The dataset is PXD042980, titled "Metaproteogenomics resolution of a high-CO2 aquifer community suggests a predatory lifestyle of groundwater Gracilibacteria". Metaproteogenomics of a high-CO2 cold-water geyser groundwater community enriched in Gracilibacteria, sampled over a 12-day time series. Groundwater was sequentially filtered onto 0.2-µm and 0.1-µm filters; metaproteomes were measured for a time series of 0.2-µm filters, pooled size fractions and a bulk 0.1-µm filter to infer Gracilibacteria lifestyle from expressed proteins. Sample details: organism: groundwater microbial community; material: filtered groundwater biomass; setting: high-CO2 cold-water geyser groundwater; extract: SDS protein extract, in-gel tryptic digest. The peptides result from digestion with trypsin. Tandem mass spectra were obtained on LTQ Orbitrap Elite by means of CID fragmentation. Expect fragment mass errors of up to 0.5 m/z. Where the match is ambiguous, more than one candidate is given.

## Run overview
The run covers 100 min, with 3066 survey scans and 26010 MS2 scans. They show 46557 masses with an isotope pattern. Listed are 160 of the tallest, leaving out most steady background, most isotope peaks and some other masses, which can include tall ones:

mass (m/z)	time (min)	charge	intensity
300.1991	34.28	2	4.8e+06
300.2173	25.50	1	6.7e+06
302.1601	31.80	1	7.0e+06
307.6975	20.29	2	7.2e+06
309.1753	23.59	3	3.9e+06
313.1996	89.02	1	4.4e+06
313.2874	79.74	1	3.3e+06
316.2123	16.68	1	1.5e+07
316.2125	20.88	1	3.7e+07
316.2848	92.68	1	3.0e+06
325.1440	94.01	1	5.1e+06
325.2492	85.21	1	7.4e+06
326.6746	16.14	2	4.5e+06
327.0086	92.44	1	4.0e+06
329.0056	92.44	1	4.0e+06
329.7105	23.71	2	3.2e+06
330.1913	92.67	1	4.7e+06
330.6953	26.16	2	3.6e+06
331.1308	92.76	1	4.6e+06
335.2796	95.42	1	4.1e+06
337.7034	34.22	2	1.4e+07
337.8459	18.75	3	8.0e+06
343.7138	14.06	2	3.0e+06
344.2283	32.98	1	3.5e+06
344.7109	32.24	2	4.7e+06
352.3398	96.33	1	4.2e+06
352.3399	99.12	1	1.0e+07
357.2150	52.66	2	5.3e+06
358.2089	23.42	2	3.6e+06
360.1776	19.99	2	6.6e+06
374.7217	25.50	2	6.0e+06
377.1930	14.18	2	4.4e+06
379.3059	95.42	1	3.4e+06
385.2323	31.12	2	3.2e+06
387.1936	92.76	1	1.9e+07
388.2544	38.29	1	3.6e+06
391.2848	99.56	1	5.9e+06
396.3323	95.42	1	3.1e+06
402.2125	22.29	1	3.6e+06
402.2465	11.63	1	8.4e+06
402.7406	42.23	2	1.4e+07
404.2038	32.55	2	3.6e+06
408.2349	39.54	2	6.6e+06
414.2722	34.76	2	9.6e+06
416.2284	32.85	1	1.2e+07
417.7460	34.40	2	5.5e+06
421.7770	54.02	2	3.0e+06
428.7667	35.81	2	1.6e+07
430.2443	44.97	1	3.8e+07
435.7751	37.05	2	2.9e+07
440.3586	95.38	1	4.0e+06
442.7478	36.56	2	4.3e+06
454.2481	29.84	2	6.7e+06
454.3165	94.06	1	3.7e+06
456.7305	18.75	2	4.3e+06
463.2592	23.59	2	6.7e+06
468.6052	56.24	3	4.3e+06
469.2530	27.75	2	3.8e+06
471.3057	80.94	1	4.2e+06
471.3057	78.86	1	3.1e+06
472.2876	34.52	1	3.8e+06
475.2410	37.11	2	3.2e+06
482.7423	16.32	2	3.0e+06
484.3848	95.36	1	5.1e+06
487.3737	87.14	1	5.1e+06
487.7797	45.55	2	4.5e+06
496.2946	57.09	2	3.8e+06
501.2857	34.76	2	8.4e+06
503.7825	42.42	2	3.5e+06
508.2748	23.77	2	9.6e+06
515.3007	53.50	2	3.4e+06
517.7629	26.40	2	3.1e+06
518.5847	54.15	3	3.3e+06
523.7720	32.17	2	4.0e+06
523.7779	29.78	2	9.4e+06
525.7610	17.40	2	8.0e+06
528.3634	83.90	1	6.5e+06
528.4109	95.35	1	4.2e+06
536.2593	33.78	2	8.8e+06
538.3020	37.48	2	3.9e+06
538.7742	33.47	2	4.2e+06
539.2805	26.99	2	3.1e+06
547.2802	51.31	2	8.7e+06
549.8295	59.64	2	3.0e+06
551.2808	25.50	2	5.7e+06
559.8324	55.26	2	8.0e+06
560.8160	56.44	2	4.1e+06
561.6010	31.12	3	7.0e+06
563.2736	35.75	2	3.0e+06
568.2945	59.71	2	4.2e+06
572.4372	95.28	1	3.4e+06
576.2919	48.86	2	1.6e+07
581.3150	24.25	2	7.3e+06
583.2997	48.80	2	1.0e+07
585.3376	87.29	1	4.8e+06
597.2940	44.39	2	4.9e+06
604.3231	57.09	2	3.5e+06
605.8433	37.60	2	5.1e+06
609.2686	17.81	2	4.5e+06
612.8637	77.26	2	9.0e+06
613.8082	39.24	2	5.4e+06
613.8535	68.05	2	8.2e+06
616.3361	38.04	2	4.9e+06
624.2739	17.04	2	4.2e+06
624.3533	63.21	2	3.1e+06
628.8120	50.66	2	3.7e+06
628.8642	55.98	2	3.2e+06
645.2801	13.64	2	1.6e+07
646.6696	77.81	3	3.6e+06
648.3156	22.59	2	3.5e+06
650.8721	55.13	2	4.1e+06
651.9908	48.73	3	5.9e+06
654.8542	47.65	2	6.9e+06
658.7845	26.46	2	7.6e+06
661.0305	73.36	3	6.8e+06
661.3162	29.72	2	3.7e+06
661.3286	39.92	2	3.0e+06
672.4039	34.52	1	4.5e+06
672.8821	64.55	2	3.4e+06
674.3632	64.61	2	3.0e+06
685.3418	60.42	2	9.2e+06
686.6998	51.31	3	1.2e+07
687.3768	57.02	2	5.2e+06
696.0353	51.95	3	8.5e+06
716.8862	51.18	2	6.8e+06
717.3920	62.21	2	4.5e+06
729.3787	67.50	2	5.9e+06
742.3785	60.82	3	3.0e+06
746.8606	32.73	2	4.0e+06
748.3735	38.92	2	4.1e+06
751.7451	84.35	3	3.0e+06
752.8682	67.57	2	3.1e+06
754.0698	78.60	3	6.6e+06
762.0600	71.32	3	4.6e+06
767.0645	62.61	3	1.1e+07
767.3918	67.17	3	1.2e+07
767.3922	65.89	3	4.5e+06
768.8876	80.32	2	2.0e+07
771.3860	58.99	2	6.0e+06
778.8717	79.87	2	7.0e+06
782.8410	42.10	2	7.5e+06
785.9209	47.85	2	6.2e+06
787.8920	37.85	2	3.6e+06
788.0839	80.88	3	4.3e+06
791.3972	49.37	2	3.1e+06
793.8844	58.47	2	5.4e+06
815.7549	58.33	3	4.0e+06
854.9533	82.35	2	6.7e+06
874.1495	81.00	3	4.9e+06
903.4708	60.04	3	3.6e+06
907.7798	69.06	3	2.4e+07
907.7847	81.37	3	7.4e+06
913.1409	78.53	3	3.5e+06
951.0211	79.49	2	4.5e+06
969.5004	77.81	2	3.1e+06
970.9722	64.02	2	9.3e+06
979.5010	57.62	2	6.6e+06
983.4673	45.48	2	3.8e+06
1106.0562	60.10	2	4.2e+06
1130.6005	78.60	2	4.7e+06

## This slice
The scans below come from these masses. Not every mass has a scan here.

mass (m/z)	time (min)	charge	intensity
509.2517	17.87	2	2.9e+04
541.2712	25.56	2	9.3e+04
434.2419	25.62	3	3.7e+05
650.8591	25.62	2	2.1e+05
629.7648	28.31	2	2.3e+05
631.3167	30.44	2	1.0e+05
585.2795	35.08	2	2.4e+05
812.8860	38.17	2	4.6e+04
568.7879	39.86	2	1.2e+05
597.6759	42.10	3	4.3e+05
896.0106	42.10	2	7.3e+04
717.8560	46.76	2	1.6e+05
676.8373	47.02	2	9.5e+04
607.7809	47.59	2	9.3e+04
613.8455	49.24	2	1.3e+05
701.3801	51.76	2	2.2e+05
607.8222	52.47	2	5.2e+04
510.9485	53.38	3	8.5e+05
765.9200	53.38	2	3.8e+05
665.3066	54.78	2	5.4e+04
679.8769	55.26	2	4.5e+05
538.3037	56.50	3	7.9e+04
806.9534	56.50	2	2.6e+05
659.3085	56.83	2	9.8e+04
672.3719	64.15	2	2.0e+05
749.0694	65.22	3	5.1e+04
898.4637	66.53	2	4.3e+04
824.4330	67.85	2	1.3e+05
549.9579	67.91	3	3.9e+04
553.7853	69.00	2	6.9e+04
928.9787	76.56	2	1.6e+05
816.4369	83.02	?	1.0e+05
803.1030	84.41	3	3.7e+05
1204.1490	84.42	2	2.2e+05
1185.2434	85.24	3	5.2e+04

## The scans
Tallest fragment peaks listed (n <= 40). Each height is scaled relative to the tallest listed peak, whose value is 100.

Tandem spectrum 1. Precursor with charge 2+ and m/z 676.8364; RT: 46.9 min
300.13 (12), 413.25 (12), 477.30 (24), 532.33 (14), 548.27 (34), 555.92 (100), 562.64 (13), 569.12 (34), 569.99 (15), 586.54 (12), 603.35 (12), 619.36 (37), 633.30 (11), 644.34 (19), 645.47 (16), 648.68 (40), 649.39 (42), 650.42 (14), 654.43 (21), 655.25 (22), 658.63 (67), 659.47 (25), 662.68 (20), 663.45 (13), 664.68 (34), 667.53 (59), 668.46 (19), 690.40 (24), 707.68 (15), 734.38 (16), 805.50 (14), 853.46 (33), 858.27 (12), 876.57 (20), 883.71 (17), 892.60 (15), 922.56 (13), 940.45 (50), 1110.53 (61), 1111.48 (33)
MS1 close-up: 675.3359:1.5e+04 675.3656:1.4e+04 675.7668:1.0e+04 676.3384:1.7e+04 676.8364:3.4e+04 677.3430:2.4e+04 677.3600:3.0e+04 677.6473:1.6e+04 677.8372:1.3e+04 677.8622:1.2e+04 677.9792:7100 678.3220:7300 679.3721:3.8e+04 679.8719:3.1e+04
First choice: DIALSYAAAN[Deamidated]GGTK [90%]
Assigned peaks: 667.53 -> precursor-H2O++, 940.45 -> y10, 619.36 -> y7, 548.27 -> y6, 853.46 -> y9, 477.30 -> y5, 690.40 -> y8, 876.57 -> b9, 734.38 -> b7, 805.50 -> b8, 922.56 -> y10-H2O, 300.13 -> b3, 413.25 -> b4

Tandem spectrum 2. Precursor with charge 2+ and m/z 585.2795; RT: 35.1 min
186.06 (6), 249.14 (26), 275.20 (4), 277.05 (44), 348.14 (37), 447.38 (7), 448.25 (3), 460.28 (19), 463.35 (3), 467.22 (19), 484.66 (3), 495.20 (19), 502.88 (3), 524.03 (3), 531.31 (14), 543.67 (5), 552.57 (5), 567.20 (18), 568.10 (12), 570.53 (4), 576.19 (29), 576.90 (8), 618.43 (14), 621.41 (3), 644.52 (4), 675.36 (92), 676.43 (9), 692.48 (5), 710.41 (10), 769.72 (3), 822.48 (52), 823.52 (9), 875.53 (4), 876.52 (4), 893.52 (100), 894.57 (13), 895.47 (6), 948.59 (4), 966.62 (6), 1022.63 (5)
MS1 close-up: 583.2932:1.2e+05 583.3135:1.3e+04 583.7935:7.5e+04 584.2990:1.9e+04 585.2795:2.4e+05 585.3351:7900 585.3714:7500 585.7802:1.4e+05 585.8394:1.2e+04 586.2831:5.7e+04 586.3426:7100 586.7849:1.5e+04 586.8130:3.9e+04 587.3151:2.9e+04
First choice: FEAFGSAGQAGK [90%]
Assigned peaks: 893.52 -> y10, 675.36 -> y8, 822.48 -> y9, 277.05 -> b2, 348.14 -> b3, 576.19 -> precursor-H2O++, 249.14 -> a2, 467.22 -> a4, 495.20 -> b4, 460.28 -> y5, 531.31 -> y6, 618.43 -> y7, 894.57 -> y10 iso1, 710.41 -> b7, 823.52 -> y9 iso1, 676.43 -> y8 iso1, 447.38 -> y10++, 895.47 -> b9, 966.62 -> b10, 1022.63 -> y11, 692.48 -> b7-H2O, 275.20 -> y3, 875.53 -> y10-H2O, 948.59 -> b10-H2O, 502.88 -> y11-H2O++, 621.41 -> b6-H2O

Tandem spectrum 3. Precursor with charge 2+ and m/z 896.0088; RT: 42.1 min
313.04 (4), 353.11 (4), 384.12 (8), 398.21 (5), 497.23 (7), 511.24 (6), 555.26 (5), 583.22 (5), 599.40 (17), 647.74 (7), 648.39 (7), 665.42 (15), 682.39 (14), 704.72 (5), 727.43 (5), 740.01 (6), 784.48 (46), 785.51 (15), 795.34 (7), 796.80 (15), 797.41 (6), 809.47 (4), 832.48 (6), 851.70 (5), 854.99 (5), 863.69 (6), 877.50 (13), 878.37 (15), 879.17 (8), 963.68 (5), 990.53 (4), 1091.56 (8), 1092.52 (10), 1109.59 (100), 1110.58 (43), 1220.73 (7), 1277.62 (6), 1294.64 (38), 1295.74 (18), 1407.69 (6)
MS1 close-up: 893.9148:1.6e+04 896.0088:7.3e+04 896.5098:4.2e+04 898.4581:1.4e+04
First choice: VVNALGQPIDGKGPINAK [90%]
Assigned peaks: 1109.59 -> y11, 784.48 -> y8, 1110.58 -> y11 iso1, 1294.64 -> y13, 1295.74 -> y13 iso1, 599.40 -> y6, 796.80 -> y16++, 665.42 -> b7-NH3 or b14-NH3++, 785.51 -> y8 iso1, 682.39 -> b7, 1092.52 -> y11-NH3, 1091.56 -> y11-H2O, 384.12 -> b4, 497.23 -> b5, 1220.73 -> y12-NH3, 647.74 -> y13++, 1407.69 -> y14, 740.01 -> y15++, 1277.62 -> y13-NH3, 555.26 -> y11++, 727.43 -> y7, 313.04 -> b3, 990.53 -> b10-NH3

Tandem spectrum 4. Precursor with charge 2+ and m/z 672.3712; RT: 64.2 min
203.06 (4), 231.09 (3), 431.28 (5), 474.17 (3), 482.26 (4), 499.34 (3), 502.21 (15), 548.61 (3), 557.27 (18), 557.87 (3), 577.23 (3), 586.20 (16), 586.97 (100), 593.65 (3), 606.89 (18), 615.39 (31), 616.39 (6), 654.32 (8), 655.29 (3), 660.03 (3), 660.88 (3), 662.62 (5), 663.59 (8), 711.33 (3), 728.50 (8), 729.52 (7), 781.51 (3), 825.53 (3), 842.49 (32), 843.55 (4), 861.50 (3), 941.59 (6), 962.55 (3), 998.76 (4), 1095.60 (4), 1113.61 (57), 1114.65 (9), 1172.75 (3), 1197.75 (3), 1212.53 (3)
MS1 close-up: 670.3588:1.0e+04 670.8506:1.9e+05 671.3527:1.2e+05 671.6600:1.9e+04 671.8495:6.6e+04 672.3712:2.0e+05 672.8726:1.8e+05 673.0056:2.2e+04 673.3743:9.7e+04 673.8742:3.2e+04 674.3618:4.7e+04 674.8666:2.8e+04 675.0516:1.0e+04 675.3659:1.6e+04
First choice: MVN[Deamidated]GVNILANAVK [99%]
Assigned peaks: 1113.61 -> y11, 842.49 -> y8, 615.39 -> y6, 606.89 -> y12++, 557.27 -> y11++, 502.21 -> b5 or y5, 1114.65 -> y11 iso1, 728.50 -> y7, 663.59 -> precursor-H2O++, 941.59 -> y9, 431.28 -> y4, 203.06 -> a2, 843.55 -> y8 iso1, 1095.60 -> y11-H2O, 711.33 -> b7-H2O, 474.17 -> a5, 231.09 -> b2, 1197.75 -> b12

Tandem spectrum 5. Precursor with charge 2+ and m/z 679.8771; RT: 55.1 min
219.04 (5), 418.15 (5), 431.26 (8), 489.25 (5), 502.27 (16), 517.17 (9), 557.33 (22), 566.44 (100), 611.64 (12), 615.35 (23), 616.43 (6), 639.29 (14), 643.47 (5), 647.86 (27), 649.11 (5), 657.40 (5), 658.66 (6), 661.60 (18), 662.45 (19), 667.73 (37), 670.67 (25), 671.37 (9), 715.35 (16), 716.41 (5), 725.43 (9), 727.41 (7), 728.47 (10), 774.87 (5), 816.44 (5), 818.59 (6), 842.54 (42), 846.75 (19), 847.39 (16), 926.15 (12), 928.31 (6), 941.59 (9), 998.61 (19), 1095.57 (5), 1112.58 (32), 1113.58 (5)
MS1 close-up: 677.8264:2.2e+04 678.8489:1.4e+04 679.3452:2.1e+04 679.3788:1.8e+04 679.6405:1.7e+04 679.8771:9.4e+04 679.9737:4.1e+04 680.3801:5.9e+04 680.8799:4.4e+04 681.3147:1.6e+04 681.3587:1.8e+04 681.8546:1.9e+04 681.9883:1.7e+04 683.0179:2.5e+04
Compared with scan 4, this peptide measures about 15.01 Da heavier. Recurring here: scan 4's y4, y6, y7, y8 and y9.
First choice: M[Oxidation]VNGVNILANAVK [99%]
Assigned peaks: 842.54 -> y8, 1112.58 -> y11, 670.67 -> precursor-H2O++, 615.35 -> y6, 998.61 -> y10, 502.27 -> y5, 728.47 -> y7, 517.17 -> b5, 941.59 -> y9, 431.26 -> y4, 727.41 -> b7-NH3, 616.43 -> y6 iso1, 219.04 -> a2, 489.25 -> a5, 418.15 -> b4, 1113.58 -> b11

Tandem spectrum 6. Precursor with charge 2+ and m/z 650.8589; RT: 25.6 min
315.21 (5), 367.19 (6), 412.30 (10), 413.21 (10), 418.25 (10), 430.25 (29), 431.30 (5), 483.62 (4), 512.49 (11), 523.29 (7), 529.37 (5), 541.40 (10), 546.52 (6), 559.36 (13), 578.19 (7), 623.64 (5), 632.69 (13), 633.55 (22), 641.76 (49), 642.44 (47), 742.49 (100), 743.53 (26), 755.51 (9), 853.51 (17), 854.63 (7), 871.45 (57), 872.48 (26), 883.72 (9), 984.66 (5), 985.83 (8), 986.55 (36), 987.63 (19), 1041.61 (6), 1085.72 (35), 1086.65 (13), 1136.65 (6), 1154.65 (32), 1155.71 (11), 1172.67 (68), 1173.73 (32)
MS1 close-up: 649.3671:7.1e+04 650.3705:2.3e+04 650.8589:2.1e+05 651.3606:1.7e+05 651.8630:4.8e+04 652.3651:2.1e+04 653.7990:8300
First choice: KSVDQ[Deamidated]PVQTGLK [99%]
Assigned peaks: 742.49 -> y7, 1172.67 -> y11, 871.45 -> y8, 641.76 -> precursor-H2O++, 986.55 -> y9, 1085.72 -> y10, 1154.65 -> b11, 1173.73 -> y11 iso1, 430.25 -> b4, 872.48 -> y8 iso1, 743.53 -> y7 iso1, 987.63 -> y9 iso1, 853.51 -> y8-H2O, 559.36 -> b5, 1086.65 -> y10 iso1, 512.49 -> b10-H2O++, 1155.71 -> b11 iso1, 541.40 -> b5-H2O, 418.25 -> y4, 413.21 -> b4-NH3, 412.30 -> b4-H2O, 755.51 -> b7, 854.63 -> y8-H2O iso1, 1041.61 -> b10, 546.52 -> y5, 1136.65 -> b11-H2O, 984.66 -> b9, 431.30 -> b4 iso1, 529.37 -> y5-NH3, 315.21 -> b3

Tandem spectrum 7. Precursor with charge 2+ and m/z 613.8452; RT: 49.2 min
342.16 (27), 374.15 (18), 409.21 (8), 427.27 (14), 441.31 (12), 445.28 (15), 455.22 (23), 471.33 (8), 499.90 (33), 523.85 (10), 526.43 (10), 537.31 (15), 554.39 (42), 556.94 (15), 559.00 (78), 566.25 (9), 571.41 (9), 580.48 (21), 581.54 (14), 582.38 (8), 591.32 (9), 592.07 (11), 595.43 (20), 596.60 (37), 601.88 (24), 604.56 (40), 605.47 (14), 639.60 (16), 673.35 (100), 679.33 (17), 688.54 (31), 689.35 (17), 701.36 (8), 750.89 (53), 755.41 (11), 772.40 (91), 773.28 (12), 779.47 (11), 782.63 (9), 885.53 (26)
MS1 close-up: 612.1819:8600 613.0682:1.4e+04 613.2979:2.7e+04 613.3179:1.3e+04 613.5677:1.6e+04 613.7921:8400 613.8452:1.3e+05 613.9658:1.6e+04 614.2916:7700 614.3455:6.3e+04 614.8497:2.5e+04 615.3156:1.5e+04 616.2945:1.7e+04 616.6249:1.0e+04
First choice: IDLLVNNAQAR [99%]
Assigned peaks: 673.35 -> y6, 772.40 -> y7, 554.39 -> b5, 604.56 -> precursor-H2O++, 499.90 -> y9++, 342.16 -> b3, 885.53 -> y8, 455.22 -> b4, 374.15 -> y3, 445.28 -> y4, 427.27 -> a4 or y4-H2O, 773.28 -> y7 iso1, 755.41 -> y7-NH3

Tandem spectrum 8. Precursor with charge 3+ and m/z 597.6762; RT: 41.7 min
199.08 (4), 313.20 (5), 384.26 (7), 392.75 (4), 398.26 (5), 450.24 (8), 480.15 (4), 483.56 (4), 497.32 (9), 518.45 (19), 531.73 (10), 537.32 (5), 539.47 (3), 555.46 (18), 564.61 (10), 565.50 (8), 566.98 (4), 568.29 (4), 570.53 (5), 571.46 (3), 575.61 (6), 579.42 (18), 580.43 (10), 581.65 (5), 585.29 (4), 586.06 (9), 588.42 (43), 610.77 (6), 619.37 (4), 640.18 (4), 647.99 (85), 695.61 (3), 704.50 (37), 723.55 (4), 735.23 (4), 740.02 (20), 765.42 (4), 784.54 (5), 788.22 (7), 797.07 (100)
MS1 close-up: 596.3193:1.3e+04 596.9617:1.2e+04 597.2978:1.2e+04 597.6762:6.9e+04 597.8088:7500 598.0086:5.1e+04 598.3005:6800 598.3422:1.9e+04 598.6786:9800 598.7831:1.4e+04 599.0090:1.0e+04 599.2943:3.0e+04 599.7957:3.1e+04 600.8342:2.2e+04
Same neutral mass as scan 3, in a different charge state and at about the same time. The peaks in common include that scan's b3, b4, b5, y8, y11++, y13++, y15++ and y16++.
First choice: VVNALGQPIDGKGPINAK [90%]
Assigned peaks: 797.07 -> y16++, 647.99 -> y13++, 704.50 -> y14++, 740.02 -> y15++, 555.46 -> y11++, 531.73 -> y16+++, 497.32 -> b5, 450.24 -> y9++, 384.26 -> b4, 784.54 -> y8, 537.32 -> b6-NH3, 313.20 -> b3, 199.08 -> b2, 619.37 -> y12++

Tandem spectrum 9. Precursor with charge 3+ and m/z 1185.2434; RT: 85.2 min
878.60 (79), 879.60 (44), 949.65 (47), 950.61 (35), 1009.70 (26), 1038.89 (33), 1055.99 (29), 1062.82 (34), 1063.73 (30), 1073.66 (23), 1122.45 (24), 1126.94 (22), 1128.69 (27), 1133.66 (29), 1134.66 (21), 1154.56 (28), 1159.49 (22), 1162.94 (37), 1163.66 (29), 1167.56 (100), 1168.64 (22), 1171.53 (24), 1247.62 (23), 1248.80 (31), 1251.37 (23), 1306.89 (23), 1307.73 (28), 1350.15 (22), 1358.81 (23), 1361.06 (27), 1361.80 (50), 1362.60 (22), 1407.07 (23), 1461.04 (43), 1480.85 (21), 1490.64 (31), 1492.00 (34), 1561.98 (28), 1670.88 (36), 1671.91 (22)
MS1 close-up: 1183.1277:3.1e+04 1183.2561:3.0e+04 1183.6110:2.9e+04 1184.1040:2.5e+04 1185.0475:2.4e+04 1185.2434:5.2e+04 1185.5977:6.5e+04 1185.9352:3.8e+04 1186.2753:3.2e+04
First choice: VGSGPFPTELFDDVGQYLGEKGHEFGATTGRQR as its M+1 isotope [55%]
Assigned peaks: 1122.45 -> y10, 1247.62 -> b12, 1126.94 -> b32+++ or y31-H2O+++

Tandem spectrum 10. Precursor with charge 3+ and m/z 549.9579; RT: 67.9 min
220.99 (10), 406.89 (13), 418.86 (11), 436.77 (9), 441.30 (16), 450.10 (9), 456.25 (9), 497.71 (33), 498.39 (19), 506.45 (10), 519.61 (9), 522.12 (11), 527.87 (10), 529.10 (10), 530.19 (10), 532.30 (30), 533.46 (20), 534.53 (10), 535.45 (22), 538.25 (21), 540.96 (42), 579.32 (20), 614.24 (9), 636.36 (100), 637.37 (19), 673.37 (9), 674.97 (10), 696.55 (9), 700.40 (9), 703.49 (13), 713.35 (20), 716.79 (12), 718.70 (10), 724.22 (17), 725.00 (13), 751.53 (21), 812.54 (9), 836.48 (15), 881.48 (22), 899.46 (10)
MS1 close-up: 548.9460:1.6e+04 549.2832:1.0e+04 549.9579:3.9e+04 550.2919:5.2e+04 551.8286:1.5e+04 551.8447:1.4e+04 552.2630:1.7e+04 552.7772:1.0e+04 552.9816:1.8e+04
First choice: AEVADQVVSLGGEFVK [99%]
Assigned peaks: 636.36 -> y6, 497.71 -> b10-H2O++, 535.45 -> b11++, 881.48 -> b9-H2O, 751.53 -> b15++, 713.35 -> b7, 579.32 -> y5, 637.37 -> y6 iso1, 441.30 -> b9-H2O++, 836.48 -> y8, 406.89 -> b8++, 418.86 -> y8++, 674.97 -> y13++, 899.46 -> b9, 614.24 -> b6, 812.54 -> b8

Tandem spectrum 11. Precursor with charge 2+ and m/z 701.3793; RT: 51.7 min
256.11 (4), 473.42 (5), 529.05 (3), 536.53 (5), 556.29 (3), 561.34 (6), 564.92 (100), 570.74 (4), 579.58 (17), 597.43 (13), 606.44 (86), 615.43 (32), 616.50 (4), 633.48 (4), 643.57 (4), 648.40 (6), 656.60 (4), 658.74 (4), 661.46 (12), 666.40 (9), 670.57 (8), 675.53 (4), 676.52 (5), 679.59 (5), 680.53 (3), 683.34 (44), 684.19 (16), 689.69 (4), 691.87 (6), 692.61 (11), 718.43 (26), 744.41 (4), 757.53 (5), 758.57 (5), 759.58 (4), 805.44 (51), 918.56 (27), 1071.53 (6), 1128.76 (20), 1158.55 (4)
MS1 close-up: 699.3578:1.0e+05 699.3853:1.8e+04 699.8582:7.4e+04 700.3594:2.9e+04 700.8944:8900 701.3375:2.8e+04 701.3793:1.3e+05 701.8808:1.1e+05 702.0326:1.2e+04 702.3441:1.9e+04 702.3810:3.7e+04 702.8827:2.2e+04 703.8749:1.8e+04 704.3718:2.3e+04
First choice: ATTPIISGGMNALR [99%]
Assigned peaks: 564.92 -> y11++, 606.44 -> y12-H2O++, 805.44 -> y8, 615.43 -> y12++, 918.56 -> y9, 718.43 -> y7, 1128.76 -> y11, 597.43 -> b6, 661.46 -> y6, 692.61 -> precursor-H2O++, 666.40 -> b7-H2O, 473.42 -> y4, 256.11 -> b3-H2O

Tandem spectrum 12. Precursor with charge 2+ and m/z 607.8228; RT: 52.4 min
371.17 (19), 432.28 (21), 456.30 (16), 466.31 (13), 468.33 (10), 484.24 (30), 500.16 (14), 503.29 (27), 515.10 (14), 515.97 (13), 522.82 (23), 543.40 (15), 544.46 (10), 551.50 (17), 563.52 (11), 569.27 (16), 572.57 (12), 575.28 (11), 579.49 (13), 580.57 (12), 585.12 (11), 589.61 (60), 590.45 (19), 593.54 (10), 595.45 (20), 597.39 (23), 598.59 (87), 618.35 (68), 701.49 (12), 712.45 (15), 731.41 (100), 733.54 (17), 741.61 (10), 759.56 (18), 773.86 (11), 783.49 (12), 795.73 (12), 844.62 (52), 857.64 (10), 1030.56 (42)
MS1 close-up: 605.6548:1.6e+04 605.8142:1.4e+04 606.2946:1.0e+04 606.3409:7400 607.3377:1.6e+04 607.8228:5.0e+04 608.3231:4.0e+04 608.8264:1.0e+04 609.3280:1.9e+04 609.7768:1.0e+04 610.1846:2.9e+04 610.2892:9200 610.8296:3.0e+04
First choice: LAGELIDAAEGR [98%]
Assigned peaks: 731.41 -> y7, 598.59 -> precursor-H2O++, 618.35 -> y6, 844.62 -> y8, 1030.56 -> y10, 484.24 -> b5, 503.29 -> y5, 597.39 -> b6, 432.28 -> y4, 371.17 -> b4, 551.50 -> y11++, 456.30 -> a5, 712.45 -> b7, 466.31 -> b5-H2O, 783.49 -> b8

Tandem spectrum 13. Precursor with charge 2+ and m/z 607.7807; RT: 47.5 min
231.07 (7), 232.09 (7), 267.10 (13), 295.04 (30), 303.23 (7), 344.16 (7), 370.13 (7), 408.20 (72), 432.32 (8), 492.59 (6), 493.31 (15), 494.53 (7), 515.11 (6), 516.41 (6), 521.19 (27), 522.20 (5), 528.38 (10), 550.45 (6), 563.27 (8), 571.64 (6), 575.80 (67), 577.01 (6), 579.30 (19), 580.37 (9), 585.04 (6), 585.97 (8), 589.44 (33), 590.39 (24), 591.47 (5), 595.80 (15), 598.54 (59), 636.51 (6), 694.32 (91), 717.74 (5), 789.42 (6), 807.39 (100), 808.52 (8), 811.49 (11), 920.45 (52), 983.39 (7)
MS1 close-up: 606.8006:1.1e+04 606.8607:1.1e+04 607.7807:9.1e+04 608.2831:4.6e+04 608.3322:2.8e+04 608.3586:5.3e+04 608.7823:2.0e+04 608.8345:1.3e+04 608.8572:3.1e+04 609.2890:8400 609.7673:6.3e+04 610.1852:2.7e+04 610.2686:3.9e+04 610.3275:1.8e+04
First choice: M[Oxidation]FLIDM[Oxidation]EAGR [99%]
Assigned peaks: 807.39 -> y7, 694.32 -> y6, 408.20 -> b3, 598.54 -> precursor-H2O++, 920.45 -> y8, 295.04 -> b2, 521.19 -> b4, 579.30 -> y5, 493.31 -> a4, 267.10 -> a2, 580.37 -> y5 iso1, 808.52 -> y7 iso1, 432.32 -> y4, 232.09 -> y2, 983.39 -> b8, 303.23 -> y3, 789.42 -> y7-H2O, 522.20 -> b4 iso1

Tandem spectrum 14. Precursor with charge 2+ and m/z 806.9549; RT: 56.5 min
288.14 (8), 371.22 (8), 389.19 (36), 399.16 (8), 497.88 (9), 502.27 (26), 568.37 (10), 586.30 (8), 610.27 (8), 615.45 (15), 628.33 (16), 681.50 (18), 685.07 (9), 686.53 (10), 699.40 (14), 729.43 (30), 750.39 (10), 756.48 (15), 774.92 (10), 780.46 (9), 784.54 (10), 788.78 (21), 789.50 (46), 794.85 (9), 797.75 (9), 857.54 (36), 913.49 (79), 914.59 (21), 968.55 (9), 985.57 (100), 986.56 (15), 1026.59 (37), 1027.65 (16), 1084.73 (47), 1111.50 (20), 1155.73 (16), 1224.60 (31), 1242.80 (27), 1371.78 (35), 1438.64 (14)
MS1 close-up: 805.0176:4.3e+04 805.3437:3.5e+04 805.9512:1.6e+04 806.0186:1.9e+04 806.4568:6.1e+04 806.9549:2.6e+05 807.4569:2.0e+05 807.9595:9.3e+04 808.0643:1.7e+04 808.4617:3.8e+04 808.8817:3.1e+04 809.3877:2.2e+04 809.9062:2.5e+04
First choice: IQESAVQQNLITLR [99%]
Assigned peaks: 985.57 -> y8, 1084.73 -> y9, 857.54 -> y7, 389.19 -> y3, 1371.78 -> y12, 1224.60 -> b11, 729.43 -> y6, 1242.80 -> y11, 502.27 -> y4, 1111.50 -> b10, 628.33 -> b6, 1155.73 -> y10, 756.48 -> b7, 615.45 -> y5, 986.56 -> y8 iso1, 1438.64 -> b13, 686.53 -> y12++, 750.39 -> y13++, 968.55 -> y8-NH3, 797.75 -> precursor-H2O++, 610.27 -> b6-H2O, 288.14 -> y2

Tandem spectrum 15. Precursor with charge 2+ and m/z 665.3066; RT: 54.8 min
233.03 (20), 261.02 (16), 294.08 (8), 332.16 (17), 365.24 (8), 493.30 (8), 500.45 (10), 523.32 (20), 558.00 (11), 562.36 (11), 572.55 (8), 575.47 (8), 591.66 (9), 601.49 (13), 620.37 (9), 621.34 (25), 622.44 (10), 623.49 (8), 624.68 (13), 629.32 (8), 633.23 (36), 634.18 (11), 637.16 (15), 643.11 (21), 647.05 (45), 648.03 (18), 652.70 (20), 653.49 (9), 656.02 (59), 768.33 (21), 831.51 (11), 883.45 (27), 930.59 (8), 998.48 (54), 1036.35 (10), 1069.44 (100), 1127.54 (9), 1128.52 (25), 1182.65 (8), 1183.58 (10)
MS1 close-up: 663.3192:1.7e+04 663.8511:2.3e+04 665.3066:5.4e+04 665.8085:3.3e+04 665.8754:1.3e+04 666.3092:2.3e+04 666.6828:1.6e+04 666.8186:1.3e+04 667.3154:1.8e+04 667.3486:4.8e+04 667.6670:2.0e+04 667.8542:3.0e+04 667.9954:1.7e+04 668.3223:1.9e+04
First choice: M[Oxidation]IADDFQQAFK [90%]
Assigned peaks: 1069.44 -> y9, 656.02 -> precursor-H2O++, 998.48 -> y8, 883.45 -> y7, 621.34 -> y5, 768.33 -> y6, 233.03 -> a2, 332.16 -> b3, 261.02 -> b2, 562.36 -> b5, 1183.58 -> b10, 622.44 -> y5 iso1, 1036.35 -> b9, 1182.65 -> y10, 294.08 -> y2, 365.24 -> y3, 493.30 -> y4

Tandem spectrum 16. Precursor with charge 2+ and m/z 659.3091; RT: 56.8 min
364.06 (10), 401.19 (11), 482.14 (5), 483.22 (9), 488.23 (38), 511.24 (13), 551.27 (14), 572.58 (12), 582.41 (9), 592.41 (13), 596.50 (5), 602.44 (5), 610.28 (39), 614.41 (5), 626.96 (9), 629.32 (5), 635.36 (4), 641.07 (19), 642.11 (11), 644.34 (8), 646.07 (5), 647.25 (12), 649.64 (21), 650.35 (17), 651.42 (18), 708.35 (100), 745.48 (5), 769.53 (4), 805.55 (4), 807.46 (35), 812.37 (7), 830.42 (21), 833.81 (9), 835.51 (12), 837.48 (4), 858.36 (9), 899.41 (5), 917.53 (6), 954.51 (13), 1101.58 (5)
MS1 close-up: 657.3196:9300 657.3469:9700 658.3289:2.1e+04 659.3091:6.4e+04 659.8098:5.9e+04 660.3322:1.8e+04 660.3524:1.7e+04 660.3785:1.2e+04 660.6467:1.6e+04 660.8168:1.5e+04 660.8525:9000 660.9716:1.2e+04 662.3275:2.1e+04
First choice: TDFFVGYSPER [99%]
Assigned peaks: 708.35 -> y6, 610.28 -> b5, 488.23 -> y4, 807.46 -> y7, 830.42 -> b7, 651.42 -> y5, 650.35 -> precursor-H2O++, 551.27 -> y9++, 954.51 -> y8, 511.24 -> b4, 401.19 -> y3, 364.06 -> b3, 483.22 -> a4, 812.37 -> b7-H2O, 917.53 -> b8, 899.41 -> b8-H2O, 1101.58 -> y9

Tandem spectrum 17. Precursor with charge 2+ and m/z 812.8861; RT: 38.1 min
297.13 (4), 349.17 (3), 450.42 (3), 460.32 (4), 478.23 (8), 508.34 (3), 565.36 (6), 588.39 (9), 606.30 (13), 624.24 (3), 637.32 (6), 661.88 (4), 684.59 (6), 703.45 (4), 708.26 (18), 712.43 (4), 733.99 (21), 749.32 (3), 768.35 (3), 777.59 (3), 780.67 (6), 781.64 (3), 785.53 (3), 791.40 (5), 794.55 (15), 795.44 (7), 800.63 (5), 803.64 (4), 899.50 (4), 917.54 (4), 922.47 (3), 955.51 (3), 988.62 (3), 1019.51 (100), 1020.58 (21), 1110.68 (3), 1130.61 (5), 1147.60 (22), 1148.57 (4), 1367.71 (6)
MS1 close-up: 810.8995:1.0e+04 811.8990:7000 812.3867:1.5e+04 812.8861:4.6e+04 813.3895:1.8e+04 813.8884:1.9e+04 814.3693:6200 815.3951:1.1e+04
First choice: SAVGYQPTLAEEM[Oxidation]GR [99%]
Assigned peaks: 1019.51 -> y9, 1147.60 -> y10, 733.99 -> y13++, 1020.58 -> y9 iso1, 708.26 -> y6, 606.30 -> b6, 588.39 -> b6-H2O, 478.23 -> b5, 637.32 -> y5, 684.59 -> y12++, 1367.71 -> y12, 565.36 -> y10-H2O++, 1130.61 -> y10-NH3, 460.32 -> b5-H2O, 917.54 -> b9, 703.45 -> b7, 899.50 -> b9-H2O, 1148.57 -> y10 iso1, 297.13 -> b4-H2O, 508.34 -> y4, 450.42 -> a5, 922.47 -> y8, 988.62 -> b10

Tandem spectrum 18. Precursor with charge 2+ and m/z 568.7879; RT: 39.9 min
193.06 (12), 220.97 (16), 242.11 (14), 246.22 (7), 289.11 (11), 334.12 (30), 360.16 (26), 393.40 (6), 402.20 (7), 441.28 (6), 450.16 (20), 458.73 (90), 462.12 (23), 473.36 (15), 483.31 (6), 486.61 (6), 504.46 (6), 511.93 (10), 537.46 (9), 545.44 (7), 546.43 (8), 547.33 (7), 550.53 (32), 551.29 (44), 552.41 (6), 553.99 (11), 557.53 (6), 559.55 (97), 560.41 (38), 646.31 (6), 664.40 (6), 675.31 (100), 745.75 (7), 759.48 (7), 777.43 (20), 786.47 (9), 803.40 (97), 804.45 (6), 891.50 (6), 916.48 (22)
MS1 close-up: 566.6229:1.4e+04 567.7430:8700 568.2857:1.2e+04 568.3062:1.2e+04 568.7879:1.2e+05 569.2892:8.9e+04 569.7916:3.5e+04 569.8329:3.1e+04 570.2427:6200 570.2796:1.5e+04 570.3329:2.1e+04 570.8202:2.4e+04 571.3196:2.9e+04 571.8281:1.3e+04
First choice: GYLQDSLNAR [99%]
Assigned peaks: 675.31 -> y6, 559.55 -> precursor-H2O++, 803.40 -> y7, 458.73 -> y8++, 334.12 -> b3, 360.16 -> y3, 462.12 -> b4, 916.48 -> y8, 777.43 -> b7, 220.97 -> b2, 473.36 -> y4, 193.06 -> a2, 786.47 -> y7-NH3, 402.20 -> y7++, 246.22 -> y2, 759.48 -> b7-H2O, 664.40 -> b6, 804.45 -> y7 iso1, 646.31 -> b6-H2O, 891.50 -> b8

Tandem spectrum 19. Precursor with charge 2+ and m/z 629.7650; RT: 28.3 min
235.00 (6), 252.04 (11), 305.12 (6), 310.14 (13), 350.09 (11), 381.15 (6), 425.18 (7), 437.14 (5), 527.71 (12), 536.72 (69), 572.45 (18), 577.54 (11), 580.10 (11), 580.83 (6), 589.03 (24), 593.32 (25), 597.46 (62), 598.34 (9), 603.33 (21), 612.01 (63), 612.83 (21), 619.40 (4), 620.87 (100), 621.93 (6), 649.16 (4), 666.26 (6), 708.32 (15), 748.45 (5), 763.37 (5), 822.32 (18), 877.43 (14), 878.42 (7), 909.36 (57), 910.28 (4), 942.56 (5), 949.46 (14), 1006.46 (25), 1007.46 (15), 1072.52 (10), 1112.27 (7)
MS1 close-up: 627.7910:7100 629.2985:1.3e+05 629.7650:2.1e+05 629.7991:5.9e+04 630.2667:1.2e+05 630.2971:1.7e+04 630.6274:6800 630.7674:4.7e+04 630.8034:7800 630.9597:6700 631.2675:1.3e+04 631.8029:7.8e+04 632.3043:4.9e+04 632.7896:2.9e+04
First choice: DAYSNDPADYK [99%]
Assigned peaks: 620.87 -> precursor-H2O++, 536.72 -> y9++, 909.36 -> y8, 593.32 -> y5, 822.32 -> y7, 572.45 -> y10++, 708.32 -> y6, 949.46 -> b9, 310.14 -> y2, 527.71 -> y9-H2O++, 350.09 -> b3, 1072.52 -> y9, 425.18 -> y3, 1112.27 -> b10, 666.26 -> b6, 763.37 -> b7, 437.14 -> b4, 649.16 -> b6-NH3, 910.28 -> y8 iso1

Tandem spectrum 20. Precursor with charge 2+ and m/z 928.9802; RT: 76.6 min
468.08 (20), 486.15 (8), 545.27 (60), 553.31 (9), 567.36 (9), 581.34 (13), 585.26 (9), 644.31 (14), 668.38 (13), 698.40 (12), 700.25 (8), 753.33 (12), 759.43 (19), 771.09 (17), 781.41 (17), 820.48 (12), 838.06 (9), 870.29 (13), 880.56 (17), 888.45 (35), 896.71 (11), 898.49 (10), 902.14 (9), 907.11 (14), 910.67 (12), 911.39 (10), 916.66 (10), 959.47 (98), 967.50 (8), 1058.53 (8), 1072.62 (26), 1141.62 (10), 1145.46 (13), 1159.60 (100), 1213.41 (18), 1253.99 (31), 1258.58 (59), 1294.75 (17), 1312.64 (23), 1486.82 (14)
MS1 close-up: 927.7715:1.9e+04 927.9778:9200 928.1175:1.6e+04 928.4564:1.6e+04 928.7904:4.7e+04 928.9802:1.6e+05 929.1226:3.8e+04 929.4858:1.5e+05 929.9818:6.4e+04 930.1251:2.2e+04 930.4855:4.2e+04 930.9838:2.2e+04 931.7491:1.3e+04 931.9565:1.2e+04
First choice: EGAIDIVSIAEDVPAETK [99%]
Assigned peaks: 1159.60 -> y11, 959.47 -> y9, 545.27 -> y5, 1258.58 -> y12, 888.45 -> y8, 1072.62 -> y10, 1312.64 -> b13, 759.43 -> y7, 880.56 -> b9-H2O, 1294.75 -> b13-H2O, 644.31 -> y6, 1486.82 -> y14, 581.34 -> b6-H2O, 698.40 -> b7, 898.49 -> b9, 1141.62 -> y11-H2O, 486.15 -> b5

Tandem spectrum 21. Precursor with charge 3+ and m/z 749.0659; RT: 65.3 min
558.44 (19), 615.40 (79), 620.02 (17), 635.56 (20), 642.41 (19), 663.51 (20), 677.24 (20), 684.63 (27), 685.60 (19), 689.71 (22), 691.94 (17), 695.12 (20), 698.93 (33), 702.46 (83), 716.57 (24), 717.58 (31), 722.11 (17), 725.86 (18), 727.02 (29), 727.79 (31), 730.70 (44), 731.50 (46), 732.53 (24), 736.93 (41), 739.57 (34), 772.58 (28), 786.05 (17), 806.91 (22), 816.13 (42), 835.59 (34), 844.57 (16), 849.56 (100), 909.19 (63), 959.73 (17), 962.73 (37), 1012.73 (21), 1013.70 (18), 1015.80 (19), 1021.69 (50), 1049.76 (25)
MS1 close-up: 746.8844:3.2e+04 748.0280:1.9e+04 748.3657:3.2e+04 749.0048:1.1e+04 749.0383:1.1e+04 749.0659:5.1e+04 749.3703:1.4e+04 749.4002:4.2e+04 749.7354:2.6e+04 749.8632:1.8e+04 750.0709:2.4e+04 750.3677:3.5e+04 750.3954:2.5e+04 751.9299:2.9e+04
First choice: SGLGNPQKPIGSFLFSGPTGVGK [90%]
Assigned peaks: 849.56 -> y9, 702.46 -> y8, 615.40 -> y7, 909.19 -> y18++, 1021.69 -> b21++, 816.13 -> b16++, 962.73 -> y10, 698.93 -> b14++, 772.58 -> b15++, 1049.76 -> b11, 1012.73 -> b21-H2O++, 558.44 -> y6, 642.41 -> b13++, 844.57 -> b17++

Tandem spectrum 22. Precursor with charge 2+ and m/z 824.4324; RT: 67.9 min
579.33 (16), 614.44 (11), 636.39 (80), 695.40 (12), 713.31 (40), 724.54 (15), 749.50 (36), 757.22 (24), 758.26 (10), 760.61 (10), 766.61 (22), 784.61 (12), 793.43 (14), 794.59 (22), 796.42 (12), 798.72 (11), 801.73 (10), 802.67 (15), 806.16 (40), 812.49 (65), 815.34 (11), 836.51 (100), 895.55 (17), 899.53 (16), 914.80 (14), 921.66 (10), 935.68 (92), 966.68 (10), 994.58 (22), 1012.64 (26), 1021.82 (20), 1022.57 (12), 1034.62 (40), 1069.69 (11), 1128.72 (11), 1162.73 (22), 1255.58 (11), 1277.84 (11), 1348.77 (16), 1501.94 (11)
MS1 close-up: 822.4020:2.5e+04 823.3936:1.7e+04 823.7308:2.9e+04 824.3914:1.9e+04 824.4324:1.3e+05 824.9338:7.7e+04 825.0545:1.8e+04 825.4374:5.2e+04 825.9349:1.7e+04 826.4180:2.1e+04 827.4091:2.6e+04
Same neutral mass as scan 10, at another charge and at about the same time. The peaks in common include that scan's b6, b7, b8, b9, y5, y6 and y8.
First choice: AEVADQVVSLGGEFVK [99%]
Assigned peaks: 836.51 -> y8, 935.68 -> y9, 636.39 -> y6, 812.49 -> b8, 1034.62 -> y10, 713.31 -> b7, 749.50 -> y7, 1012.64 -> b10, 994.58 -> b10-H2O, 1162.73 -> y11, 1348.77 -> y13, 899.53 -> b9, 579.33 -> y5, 724.54 -> y14++, 695.40 -> b7-H2O, 1277.84 -> y12, 1501.94 -> b15, 815.34 -> precursor-H2O++, 1255.58 -> b13, 614.44 -> b6, 1069.69 -> b11

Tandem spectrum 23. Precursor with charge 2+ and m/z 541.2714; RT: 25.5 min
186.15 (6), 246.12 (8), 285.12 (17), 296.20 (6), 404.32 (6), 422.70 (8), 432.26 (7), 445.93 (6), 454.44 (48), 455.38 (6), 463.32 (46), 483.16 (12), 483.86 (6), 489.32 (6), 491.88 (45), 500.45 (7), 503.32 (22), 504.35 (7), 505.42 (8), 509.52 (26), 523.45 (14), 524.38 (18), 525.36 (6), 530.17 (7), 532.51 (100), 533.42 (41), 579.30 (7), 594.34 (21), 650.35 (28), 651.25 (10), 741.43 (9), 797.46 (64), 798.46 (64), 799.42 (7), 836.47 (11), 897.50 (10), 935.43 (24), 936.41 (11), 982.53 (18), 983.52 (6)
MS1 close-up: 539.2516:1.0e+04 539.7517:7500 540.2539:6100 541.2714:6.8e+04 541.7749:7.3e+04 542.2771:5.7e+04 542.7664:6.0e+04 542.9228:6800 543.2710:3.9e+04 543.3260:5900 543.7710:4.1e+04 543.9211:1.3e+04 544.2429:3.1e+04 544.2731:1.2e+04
First choice: VGQFM[Oxidation]EQVK [99%]
Assigned peaks: 532.51 -> precursor-H2O++, 797.46 -> y6, 454.44 -> y7-H2O++, 463.32 -> y7++, 491.88 -> y8++, 650.35 -> y5, 935.43 -> b8, 503.32 -> y4, 982.53 -> y8, 285.12 -> b3, 836.47 -> b7, 936.41 -> b8 iso1, 651.25 -> y5 iso1, 246.12 -> y2, 504.35 -> y4 iso1, 432.26 -> b4, 579.30 -> b5, 404.32 -> a4, 983.52 -> y8 iso1

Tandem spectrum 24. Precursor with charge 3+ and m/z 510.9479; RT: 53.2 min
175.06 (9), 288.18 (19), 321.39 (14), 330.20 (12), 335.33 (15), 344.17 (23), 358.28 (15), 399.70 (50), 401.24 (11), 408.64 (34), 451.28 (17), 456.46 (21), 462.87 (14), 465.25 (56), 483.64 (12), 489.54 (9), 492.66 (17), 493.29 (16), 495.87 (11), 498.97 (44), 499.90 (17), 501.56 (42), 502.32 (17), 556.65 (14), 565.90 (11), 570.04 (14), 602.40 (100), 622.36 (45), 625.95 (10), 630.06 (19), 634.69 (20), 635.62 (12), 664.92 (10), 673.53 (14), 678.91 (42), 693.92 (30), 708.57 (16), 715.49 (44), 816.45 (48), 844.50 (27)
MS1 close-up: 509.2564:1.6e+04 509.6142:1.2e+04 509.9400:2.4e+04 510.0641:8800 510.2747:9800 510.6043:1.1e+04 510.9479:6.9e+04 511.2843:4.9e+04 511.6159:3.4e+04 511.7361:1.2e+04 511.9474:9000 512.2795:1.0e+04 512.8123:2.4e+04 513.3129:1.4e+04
First choice: M[Oxidation]KLNPSEISNLIR [99%]
Assigned peaks: 602.40 -> y5, 465.25 -> b8++, 399.70 -> b7-H2O++, 816.45 -> b7, 622.36 -> b11++, 715.49 -> y6, 678.91 -> b12++, 408.64 -> b7++, 844.50 -> y7, 344.17 -> b6++, 288.18 -> y2, 358.28 -> y6++, 335.33 -> b6-H2O++, 565.90 -> b10++, 401.24 -> y3, 175.06 -> y1

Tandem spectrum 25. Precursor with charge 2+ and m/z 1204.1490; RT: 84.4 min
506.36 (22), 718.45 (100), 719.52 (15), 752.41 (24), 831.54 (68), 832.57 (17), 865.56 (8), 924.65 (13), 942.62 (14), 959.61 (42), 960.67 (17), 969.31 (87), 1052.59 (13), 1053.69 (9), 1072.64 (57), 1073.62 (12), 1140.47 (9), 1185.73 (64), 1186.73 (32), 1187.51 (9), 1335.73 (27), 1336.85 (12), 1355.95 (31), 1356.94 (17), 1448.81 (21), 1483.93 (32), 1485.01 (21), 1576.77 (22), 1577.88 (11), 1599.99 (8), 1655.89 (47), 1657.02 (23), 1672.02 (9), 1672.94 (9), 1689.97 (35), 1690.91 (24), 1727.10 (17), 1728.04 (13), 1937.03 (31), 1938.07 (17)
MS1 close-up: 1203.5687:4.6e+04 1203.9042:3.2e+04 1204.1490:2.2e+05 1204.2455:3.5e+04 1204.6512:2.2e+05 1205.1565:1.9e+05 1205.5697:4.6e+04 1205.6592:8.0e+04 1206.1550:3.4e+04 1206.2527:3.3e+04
First choice: GAVGADPLAGDGAGILIQIPDAFLR [99%]
Assigned peaks: 718.45 -> y6, 969.31 -> y19++, 831.54 -> y7, 1185.73 -> y10, 1072.64 -> y9, 1655.89 -> y16, 959.61 -> y8, 1689.97 -> b19, 1186.73 -> y10 iso1, 1483.93 -> y14, 1355.95 -> y12, 1937.03 -> y19, 1335.73 -> b16, 752.41 -> b9, 1690.91 -> b19 iso1, 1657.02 -> y16 iso1, 1576.77 -> b18, 506.36 -> y4, 1448.81 -> b17, 1485.01 -> y14 iso1, 960.67 -> y8 iso1, 1727.10 -> y17, 1356.94 -> y12 iso1, 832.57 -> y7 iso1, 1938.07 -> y19 iso1, 719.52 -> y6 iso1, 942.62 -> y8-NH3, 1052.59 -> b13, 924.65 -> b11, 1728.04 -> y17 iso1, 1073.62 -> y9 iso1, 1336.85 -> b16 iso1, 1577.88 -> b18 iso1, 1053.69 -> b13 iso1, 1140.47 -> y23++, 1672.02 -> b19-H2O

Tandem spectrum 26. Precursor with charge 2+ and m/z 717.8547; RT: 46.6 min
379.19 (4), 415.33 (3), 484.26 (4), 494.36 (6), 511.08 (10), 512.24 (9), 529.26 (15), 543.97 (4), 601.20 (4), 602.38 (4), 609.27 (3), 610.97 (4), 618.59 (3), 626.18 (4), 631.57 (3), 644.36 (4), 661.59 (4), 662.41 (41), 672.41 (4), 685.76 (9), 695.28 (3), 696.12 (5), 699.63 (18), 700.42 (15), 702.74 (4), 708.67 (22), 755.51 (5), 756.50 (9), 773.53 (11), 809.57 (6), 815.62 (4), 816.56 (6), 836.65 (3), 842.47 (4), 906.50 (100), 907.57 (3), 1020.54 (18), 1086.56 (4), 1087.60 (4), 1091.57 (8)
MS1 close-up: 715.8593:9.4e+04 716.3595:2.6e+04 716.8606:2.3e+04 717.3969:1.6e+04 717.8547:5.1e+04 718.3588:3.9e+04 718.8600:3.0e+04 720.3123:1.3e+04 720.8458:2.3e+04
First choice: LTEANPFPSVM[Oxidation]GR [99%]
Assigned peaks: 906.50 -> y8, 662.41 -> y6, 708.67 -> precursor-H2O++, 1020.54 -> y9, 529.26 -> b5, 773.53 -> b7, 511.08 -> y9++, 756.50 -> b7-NH3, 1091.57 -> y10, 809.57 -> y7, 755.51 -> b7-H2O, 610.97 -> y11++, 842.47 -> a8, 644.36 -> y6-H2O, 379.19 -> y3, 415.33 -> b4, 609.27 -> b6-NH3, 907.57 -> y8 iso1

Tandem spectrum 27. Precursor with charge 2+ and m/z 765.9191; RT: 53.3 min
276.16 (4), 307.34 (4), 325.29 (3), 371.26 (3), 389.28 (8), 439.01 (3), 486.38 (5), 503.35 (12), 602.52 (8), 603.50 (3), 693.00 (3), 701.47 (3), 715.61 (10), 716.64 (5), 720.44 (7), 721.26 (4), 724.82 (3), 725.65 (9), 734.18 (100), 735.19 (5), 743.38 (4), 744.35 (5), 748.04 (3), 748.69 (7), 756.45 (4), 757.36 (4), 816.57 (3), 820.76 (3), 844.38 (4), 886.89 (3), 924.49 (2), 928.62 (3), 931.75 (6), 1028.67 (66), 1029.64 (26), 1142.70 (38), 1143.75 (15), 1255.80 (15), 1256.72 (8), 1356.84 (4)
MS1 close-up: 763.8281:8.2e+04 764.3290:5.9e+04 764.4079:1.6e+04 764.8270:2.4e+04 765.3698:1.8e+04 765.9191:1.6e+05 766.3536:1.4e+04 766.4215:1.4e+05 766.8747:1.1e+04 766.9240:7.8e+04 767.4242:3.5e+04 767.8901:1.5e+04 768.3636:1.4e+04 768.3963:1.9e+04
Same neutral mass as scan 24, at another charge and at about the same time. Recurring here: that scan's b7, y5 and y6.
First choice: M[Oxidation]KLNPSEISNLIR [99%]
Assigned peaks: 1028.67 -> y9, 1142.70 -> y10, 1029.64 -> y9 iso1, 1143.75 -> y10 iso1, 1255.80 -> y11, 503.35 -> b4, 715.61 -> y6, 389.28 -> b3, 1256.72 -> y11 iso1, 602.52 -> y5, 931.75 -> y8, 716.64 -> y6 iso1, 486.38 -> b4-NH3, 276.16 -> b2, 1356.84 -> b12, 816.57 -> b7, 371.26 -> b3-H2O, 603.50 -> y5 iso1

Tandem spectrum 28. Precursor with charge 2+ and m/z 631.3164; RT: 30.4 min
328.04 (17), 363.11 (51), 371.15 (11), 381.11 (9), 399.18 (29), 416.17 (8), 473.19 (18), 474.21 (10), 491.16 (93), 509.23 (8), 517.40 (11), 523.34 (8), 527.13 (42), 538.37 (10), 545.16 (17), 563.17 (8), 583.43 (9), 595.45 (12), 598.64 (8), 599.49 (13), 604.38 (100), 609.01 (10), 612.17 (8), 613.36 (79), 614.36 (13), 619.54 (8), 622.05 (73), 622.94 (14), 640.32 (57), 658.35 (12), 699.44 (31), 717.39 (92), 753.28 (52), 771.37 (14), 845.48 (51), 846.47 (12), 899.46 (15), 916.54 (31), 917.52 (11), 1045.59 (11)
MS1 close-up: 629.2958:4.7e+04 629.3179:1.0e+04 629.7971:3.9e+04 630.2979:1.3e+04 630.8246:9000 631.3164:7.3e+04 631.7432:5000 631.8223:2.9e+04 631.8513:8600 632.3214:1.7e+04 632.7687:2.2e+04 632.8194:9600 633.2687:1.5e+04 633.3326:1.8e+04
First choice: ESEAQLIQSEK [99%]
Assigned peaks: 604.38 -> y5, 491.16 -> y4, 717.39 -> y6, 622.05 -> precursor-H2O++, 640.32 -> b6-H2O, 845.48 -> y7, 363.11 -> y3, 916.54 -> y8, 399.18 -> b4-H2O, 473.19 -> y4-H2O, 328.04 -> b3-H2O, 545.16 -> b5, 899.46 -> b8, 771.37 -> b7, 846.47 -> y7 iso1, 658.35 -> b6, 917.52 -> y8 iso1, 1045.59 -> y9, 523.34 -> y9++

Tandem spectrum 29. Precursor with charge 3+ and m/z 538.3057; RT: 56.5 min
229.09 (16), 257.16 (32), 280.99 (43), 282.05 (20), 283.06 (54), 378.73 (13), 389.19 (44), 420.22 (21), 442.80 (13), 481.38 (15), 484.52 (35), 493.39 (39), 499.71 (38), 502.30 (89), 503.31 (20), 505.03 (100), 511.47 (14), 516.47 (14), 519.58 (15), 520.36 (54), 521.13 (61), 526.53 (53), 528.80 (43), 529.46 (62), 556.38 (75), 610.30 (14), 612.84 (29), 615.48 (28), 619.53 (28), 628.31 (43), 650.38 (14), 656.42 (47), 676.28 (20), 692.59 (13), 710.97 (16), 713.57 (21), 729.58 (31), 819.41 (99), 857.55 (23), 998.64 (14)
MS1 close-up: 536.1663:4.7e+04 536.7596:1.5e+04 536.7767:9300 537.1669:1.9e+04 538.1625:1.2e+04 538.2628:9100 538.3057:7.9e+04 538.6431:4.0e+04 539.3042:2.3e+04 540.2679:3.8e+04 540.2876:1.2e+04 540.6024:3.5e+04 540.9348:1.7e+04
Same neutral mass as scan 14, in a different charge state and at about the same time. Recurring here: scan 14's b6, y3, y4, y5, y6 and y7.
First choice: IQESAVQQNLITLR [99%]
Assigned peaks: 502.30 -> y4, 556.38 -> b10++, 529.46 -> b5, 389.19 -> y3, 628.31 -> b6, 493.39 -> y8++, 499.71 -> b9++, 729.58 -> y6, 612.84 -> b11++ or y11-H2O++, 615.48 -> y5, 857.55 -> y7, 420.22 -> y7-H2O++, 503.31 -> y4 iso1, 710.97 -> b13-H2O++, 998.64 -> b9, 610.30 -> b6-H2O, 378.73 -> b7++, 442.80 -> b8++

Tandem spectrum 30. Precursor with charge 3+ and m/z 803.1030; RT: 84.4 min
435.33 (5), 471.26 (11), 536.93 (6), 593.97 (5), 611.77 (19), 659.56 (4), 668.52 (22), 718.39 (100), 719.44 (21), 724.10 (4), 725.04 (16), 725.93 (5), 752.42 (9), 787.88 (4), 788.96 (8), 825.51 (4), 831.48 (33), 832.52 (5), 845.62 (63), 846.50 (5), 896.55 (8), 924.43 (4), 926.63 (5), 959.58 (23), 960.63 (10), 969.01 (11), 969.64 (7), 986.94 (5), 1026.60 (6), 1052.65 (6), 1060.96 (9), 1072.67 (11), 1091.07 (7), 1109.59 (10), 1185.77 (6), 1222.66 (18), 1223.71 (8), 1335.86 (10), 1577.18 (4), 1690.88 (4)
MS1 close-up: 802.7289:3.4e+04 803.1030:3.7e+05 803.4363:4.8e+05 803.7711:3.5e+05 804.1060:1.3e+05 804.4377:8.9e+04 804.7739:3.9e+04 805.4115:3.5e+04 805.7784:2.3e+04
The same neutral mass as scan 25, in a different charge state and at about the same time. Recurring here: scan 25's b13, b16, y6, y7, y8, y9, y10 and y19++.
First choice: GAVGADPLAGDGAGILIQIPDAFLR [99%]
Assigned peaks: 718.39 -> y6, 845.62 -> b19++, 831.48 -> y7, 959.58 -> y8, 668.52 -> b16++, 719.44 -> y6 iso1, 611.77 -> b15++, 1222.66 -> b15, 725.04 -> b17++, 969.01 -> y19++, 471.26 -> b6, 1072.67 -> y9, 960.63 -> y8 iso1, 1335.86 -> b16, 1109.59 -> b14, 752.42 -> b9, 1060.96 -> b23++, 1223.71 -> b15 iso1, 896.55 -> a11, 788.96 -> b18++, 1091.07 -> y22++, 1026.60 -> y20++, 536.93 -> y9++, 1185.77 -> y10, 1052.65 -> b13, 832.52 -> y7 iso1, 435.33 -> y3, 986.94 -> b22++, 659.56 -> b16-H2O++, 924.43 -> b11

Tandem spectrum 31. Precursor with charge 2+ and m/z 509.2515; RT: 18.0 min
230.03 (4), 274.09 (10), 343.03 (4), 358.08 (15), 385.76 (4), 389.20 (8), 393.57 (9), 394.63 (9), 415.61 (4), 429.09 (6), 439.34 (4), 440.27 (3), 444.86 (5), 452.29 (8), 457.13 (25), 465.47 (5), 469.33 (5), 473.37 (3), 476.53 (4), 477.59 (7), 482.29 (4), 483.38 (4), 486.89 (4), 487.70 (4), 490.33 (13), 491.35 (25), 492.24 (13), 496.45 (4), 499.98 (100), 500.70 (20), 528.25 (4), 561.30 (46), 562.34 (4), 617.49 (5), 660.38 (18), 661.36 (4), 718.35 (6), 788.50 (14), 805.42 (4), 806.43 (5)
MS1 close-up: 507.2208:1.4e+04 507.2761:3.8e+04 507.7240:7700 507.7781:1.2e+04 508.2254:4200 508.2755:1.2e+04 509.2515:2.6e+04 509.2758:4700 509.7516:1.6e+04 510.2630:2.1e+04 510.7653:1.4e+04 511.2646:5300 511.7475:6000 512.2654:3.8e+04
First choice: NDQVATDVR [99%]
Assigned peaks: 499.98 -> precursor-H2O++, 561.30 -> y5, 457.13 -> b4, 660.38 -> y6, 358.08 -> b3, 788.50 -> y7, 490.33 -> y4, 274.09 -> y2, 389.20 -> y3, 452.29 -> y8++, 439.34 -> b4-H2O, 528.25 -> b5, 230.03 -> b2, 661.36 -> y6 iso1, 562.34 -> y5 iso1

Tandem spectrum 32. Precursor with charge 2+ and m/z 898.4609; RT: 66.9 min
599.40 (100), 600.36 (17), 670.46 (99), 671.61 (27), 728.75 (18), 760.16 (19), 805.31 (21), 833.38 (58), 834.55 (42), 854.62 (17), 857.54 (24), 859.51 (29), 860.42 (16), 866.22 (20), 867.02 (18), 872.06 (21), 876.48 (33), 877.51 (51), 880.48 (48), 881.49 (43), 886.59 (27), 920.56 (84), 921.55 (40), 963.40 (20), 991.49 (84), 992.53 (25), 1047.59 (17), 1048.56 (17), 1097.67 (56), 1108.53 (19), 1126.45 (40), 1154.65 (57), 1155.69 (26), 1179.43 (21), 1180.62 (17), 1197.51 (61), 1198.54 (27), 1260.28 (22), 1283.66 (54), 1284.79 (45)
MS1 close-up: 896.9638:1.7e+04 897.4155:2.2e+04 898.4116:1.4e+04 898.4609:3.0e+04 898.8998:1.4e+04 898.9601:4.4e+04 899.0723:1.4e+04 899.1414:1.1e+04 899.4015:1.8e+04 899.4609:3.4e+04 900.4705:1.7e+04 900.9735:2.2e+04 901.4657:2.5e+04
First choice: GIENVEYASYAPELLK [90%]
Assigned peaks: 599.40 -> y5, 670.46 -> y6, 920.56 -> y8, 991.49 -> y9, 1197.51 -> b11, 833.38 -> y7, 1154.65 -> y10, 1283.66 -> y11, 1284.79 -> y11 iso1, 921.55 -> y8 iso1, 1126.45 -> b10, 876.48 -> b8, 1198.54 -> b11 iso1, 671.61 -> y6 iso1, 1155.69 -> y10 iso1, 992.53 -> y9 iso1, 805.31 -> b7, 963.40 -> b9, 1108.53 -> b10-H2O, 600.36 -> y5 iso1

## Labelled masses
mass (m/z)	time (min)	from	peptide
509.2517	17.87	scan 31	NDQVATDVR
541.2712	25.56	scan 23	VGQFM[Oxidation]EQVK
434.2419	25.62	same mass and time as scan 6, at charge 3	KSVDQ[Deamidated]PVQTGLK
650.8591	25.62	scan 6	KSVDQ[Deamidated]PVQTGLK
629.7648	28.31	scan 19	DAYSNDPADYK
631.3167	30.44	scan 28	ESEAQLIQSEK
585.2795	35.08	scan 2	FEAFGSAGQAGK
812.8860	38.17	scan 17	SAVGYQPTLAEEM[Oxidation]GR
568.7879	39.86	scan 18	GYLQDSLNAR
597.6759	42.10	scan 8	VVNALGQPIDGKGPINAK
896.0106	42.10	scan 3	VVNALGQPIDGKGPINAK
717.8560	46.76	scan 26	LTEANPFPSVM[Oxidation]GR
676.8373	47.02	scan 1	DIALSYAAAN[Deamidated]GGTK
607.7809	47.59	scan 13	M[Oxidation]FLIDM[Oxidation]EAGR
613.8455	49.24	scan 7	IDLLVNNAQAR
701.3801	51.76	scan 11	ATTPIISGGMNALR
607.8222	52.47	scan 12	LAGELIDAAEGR
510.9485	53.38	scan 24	M[Oxidation]KLNPSEISNLIR
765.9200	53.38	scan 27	M[Oxidation]KLNPSEISNLIR
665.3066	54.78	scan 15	M[Oxidation]IADDFQQAFK
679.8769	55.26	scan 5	M[Oxidation]VNGVNILANAVK
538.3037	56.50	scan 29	IQESAVQQNLITLR
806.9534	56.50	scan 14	IQESAVQQNLITLR
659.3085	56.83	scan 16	TDFFVGYSPER
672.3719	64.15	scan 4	MVN[Deamidated]GVNILANAVK
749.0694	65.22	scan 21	SGLGNPQKPIGSFLFSGPTGVGK
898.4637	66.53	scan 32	GIENVEYASYAPELLK
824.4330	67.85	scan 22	AEVADQVVSLGGEFVK
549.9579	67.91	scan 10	AEVADQVVSLGGEFVK
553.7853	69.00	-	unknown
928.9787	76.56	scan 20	EGAIDIVSIAEDVPAETK
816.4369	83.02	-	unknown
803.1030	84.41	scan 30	GAVGADPLAGDGAGILIQIPDAFLR
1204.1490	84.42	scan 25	GAVGADPLAGDGAGILIQIPDAFLR
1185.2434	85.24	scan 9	VGSGPFPTELFDDVGQYLGEKGHEFGATTGRQR as its M+1 isotope (uncertain)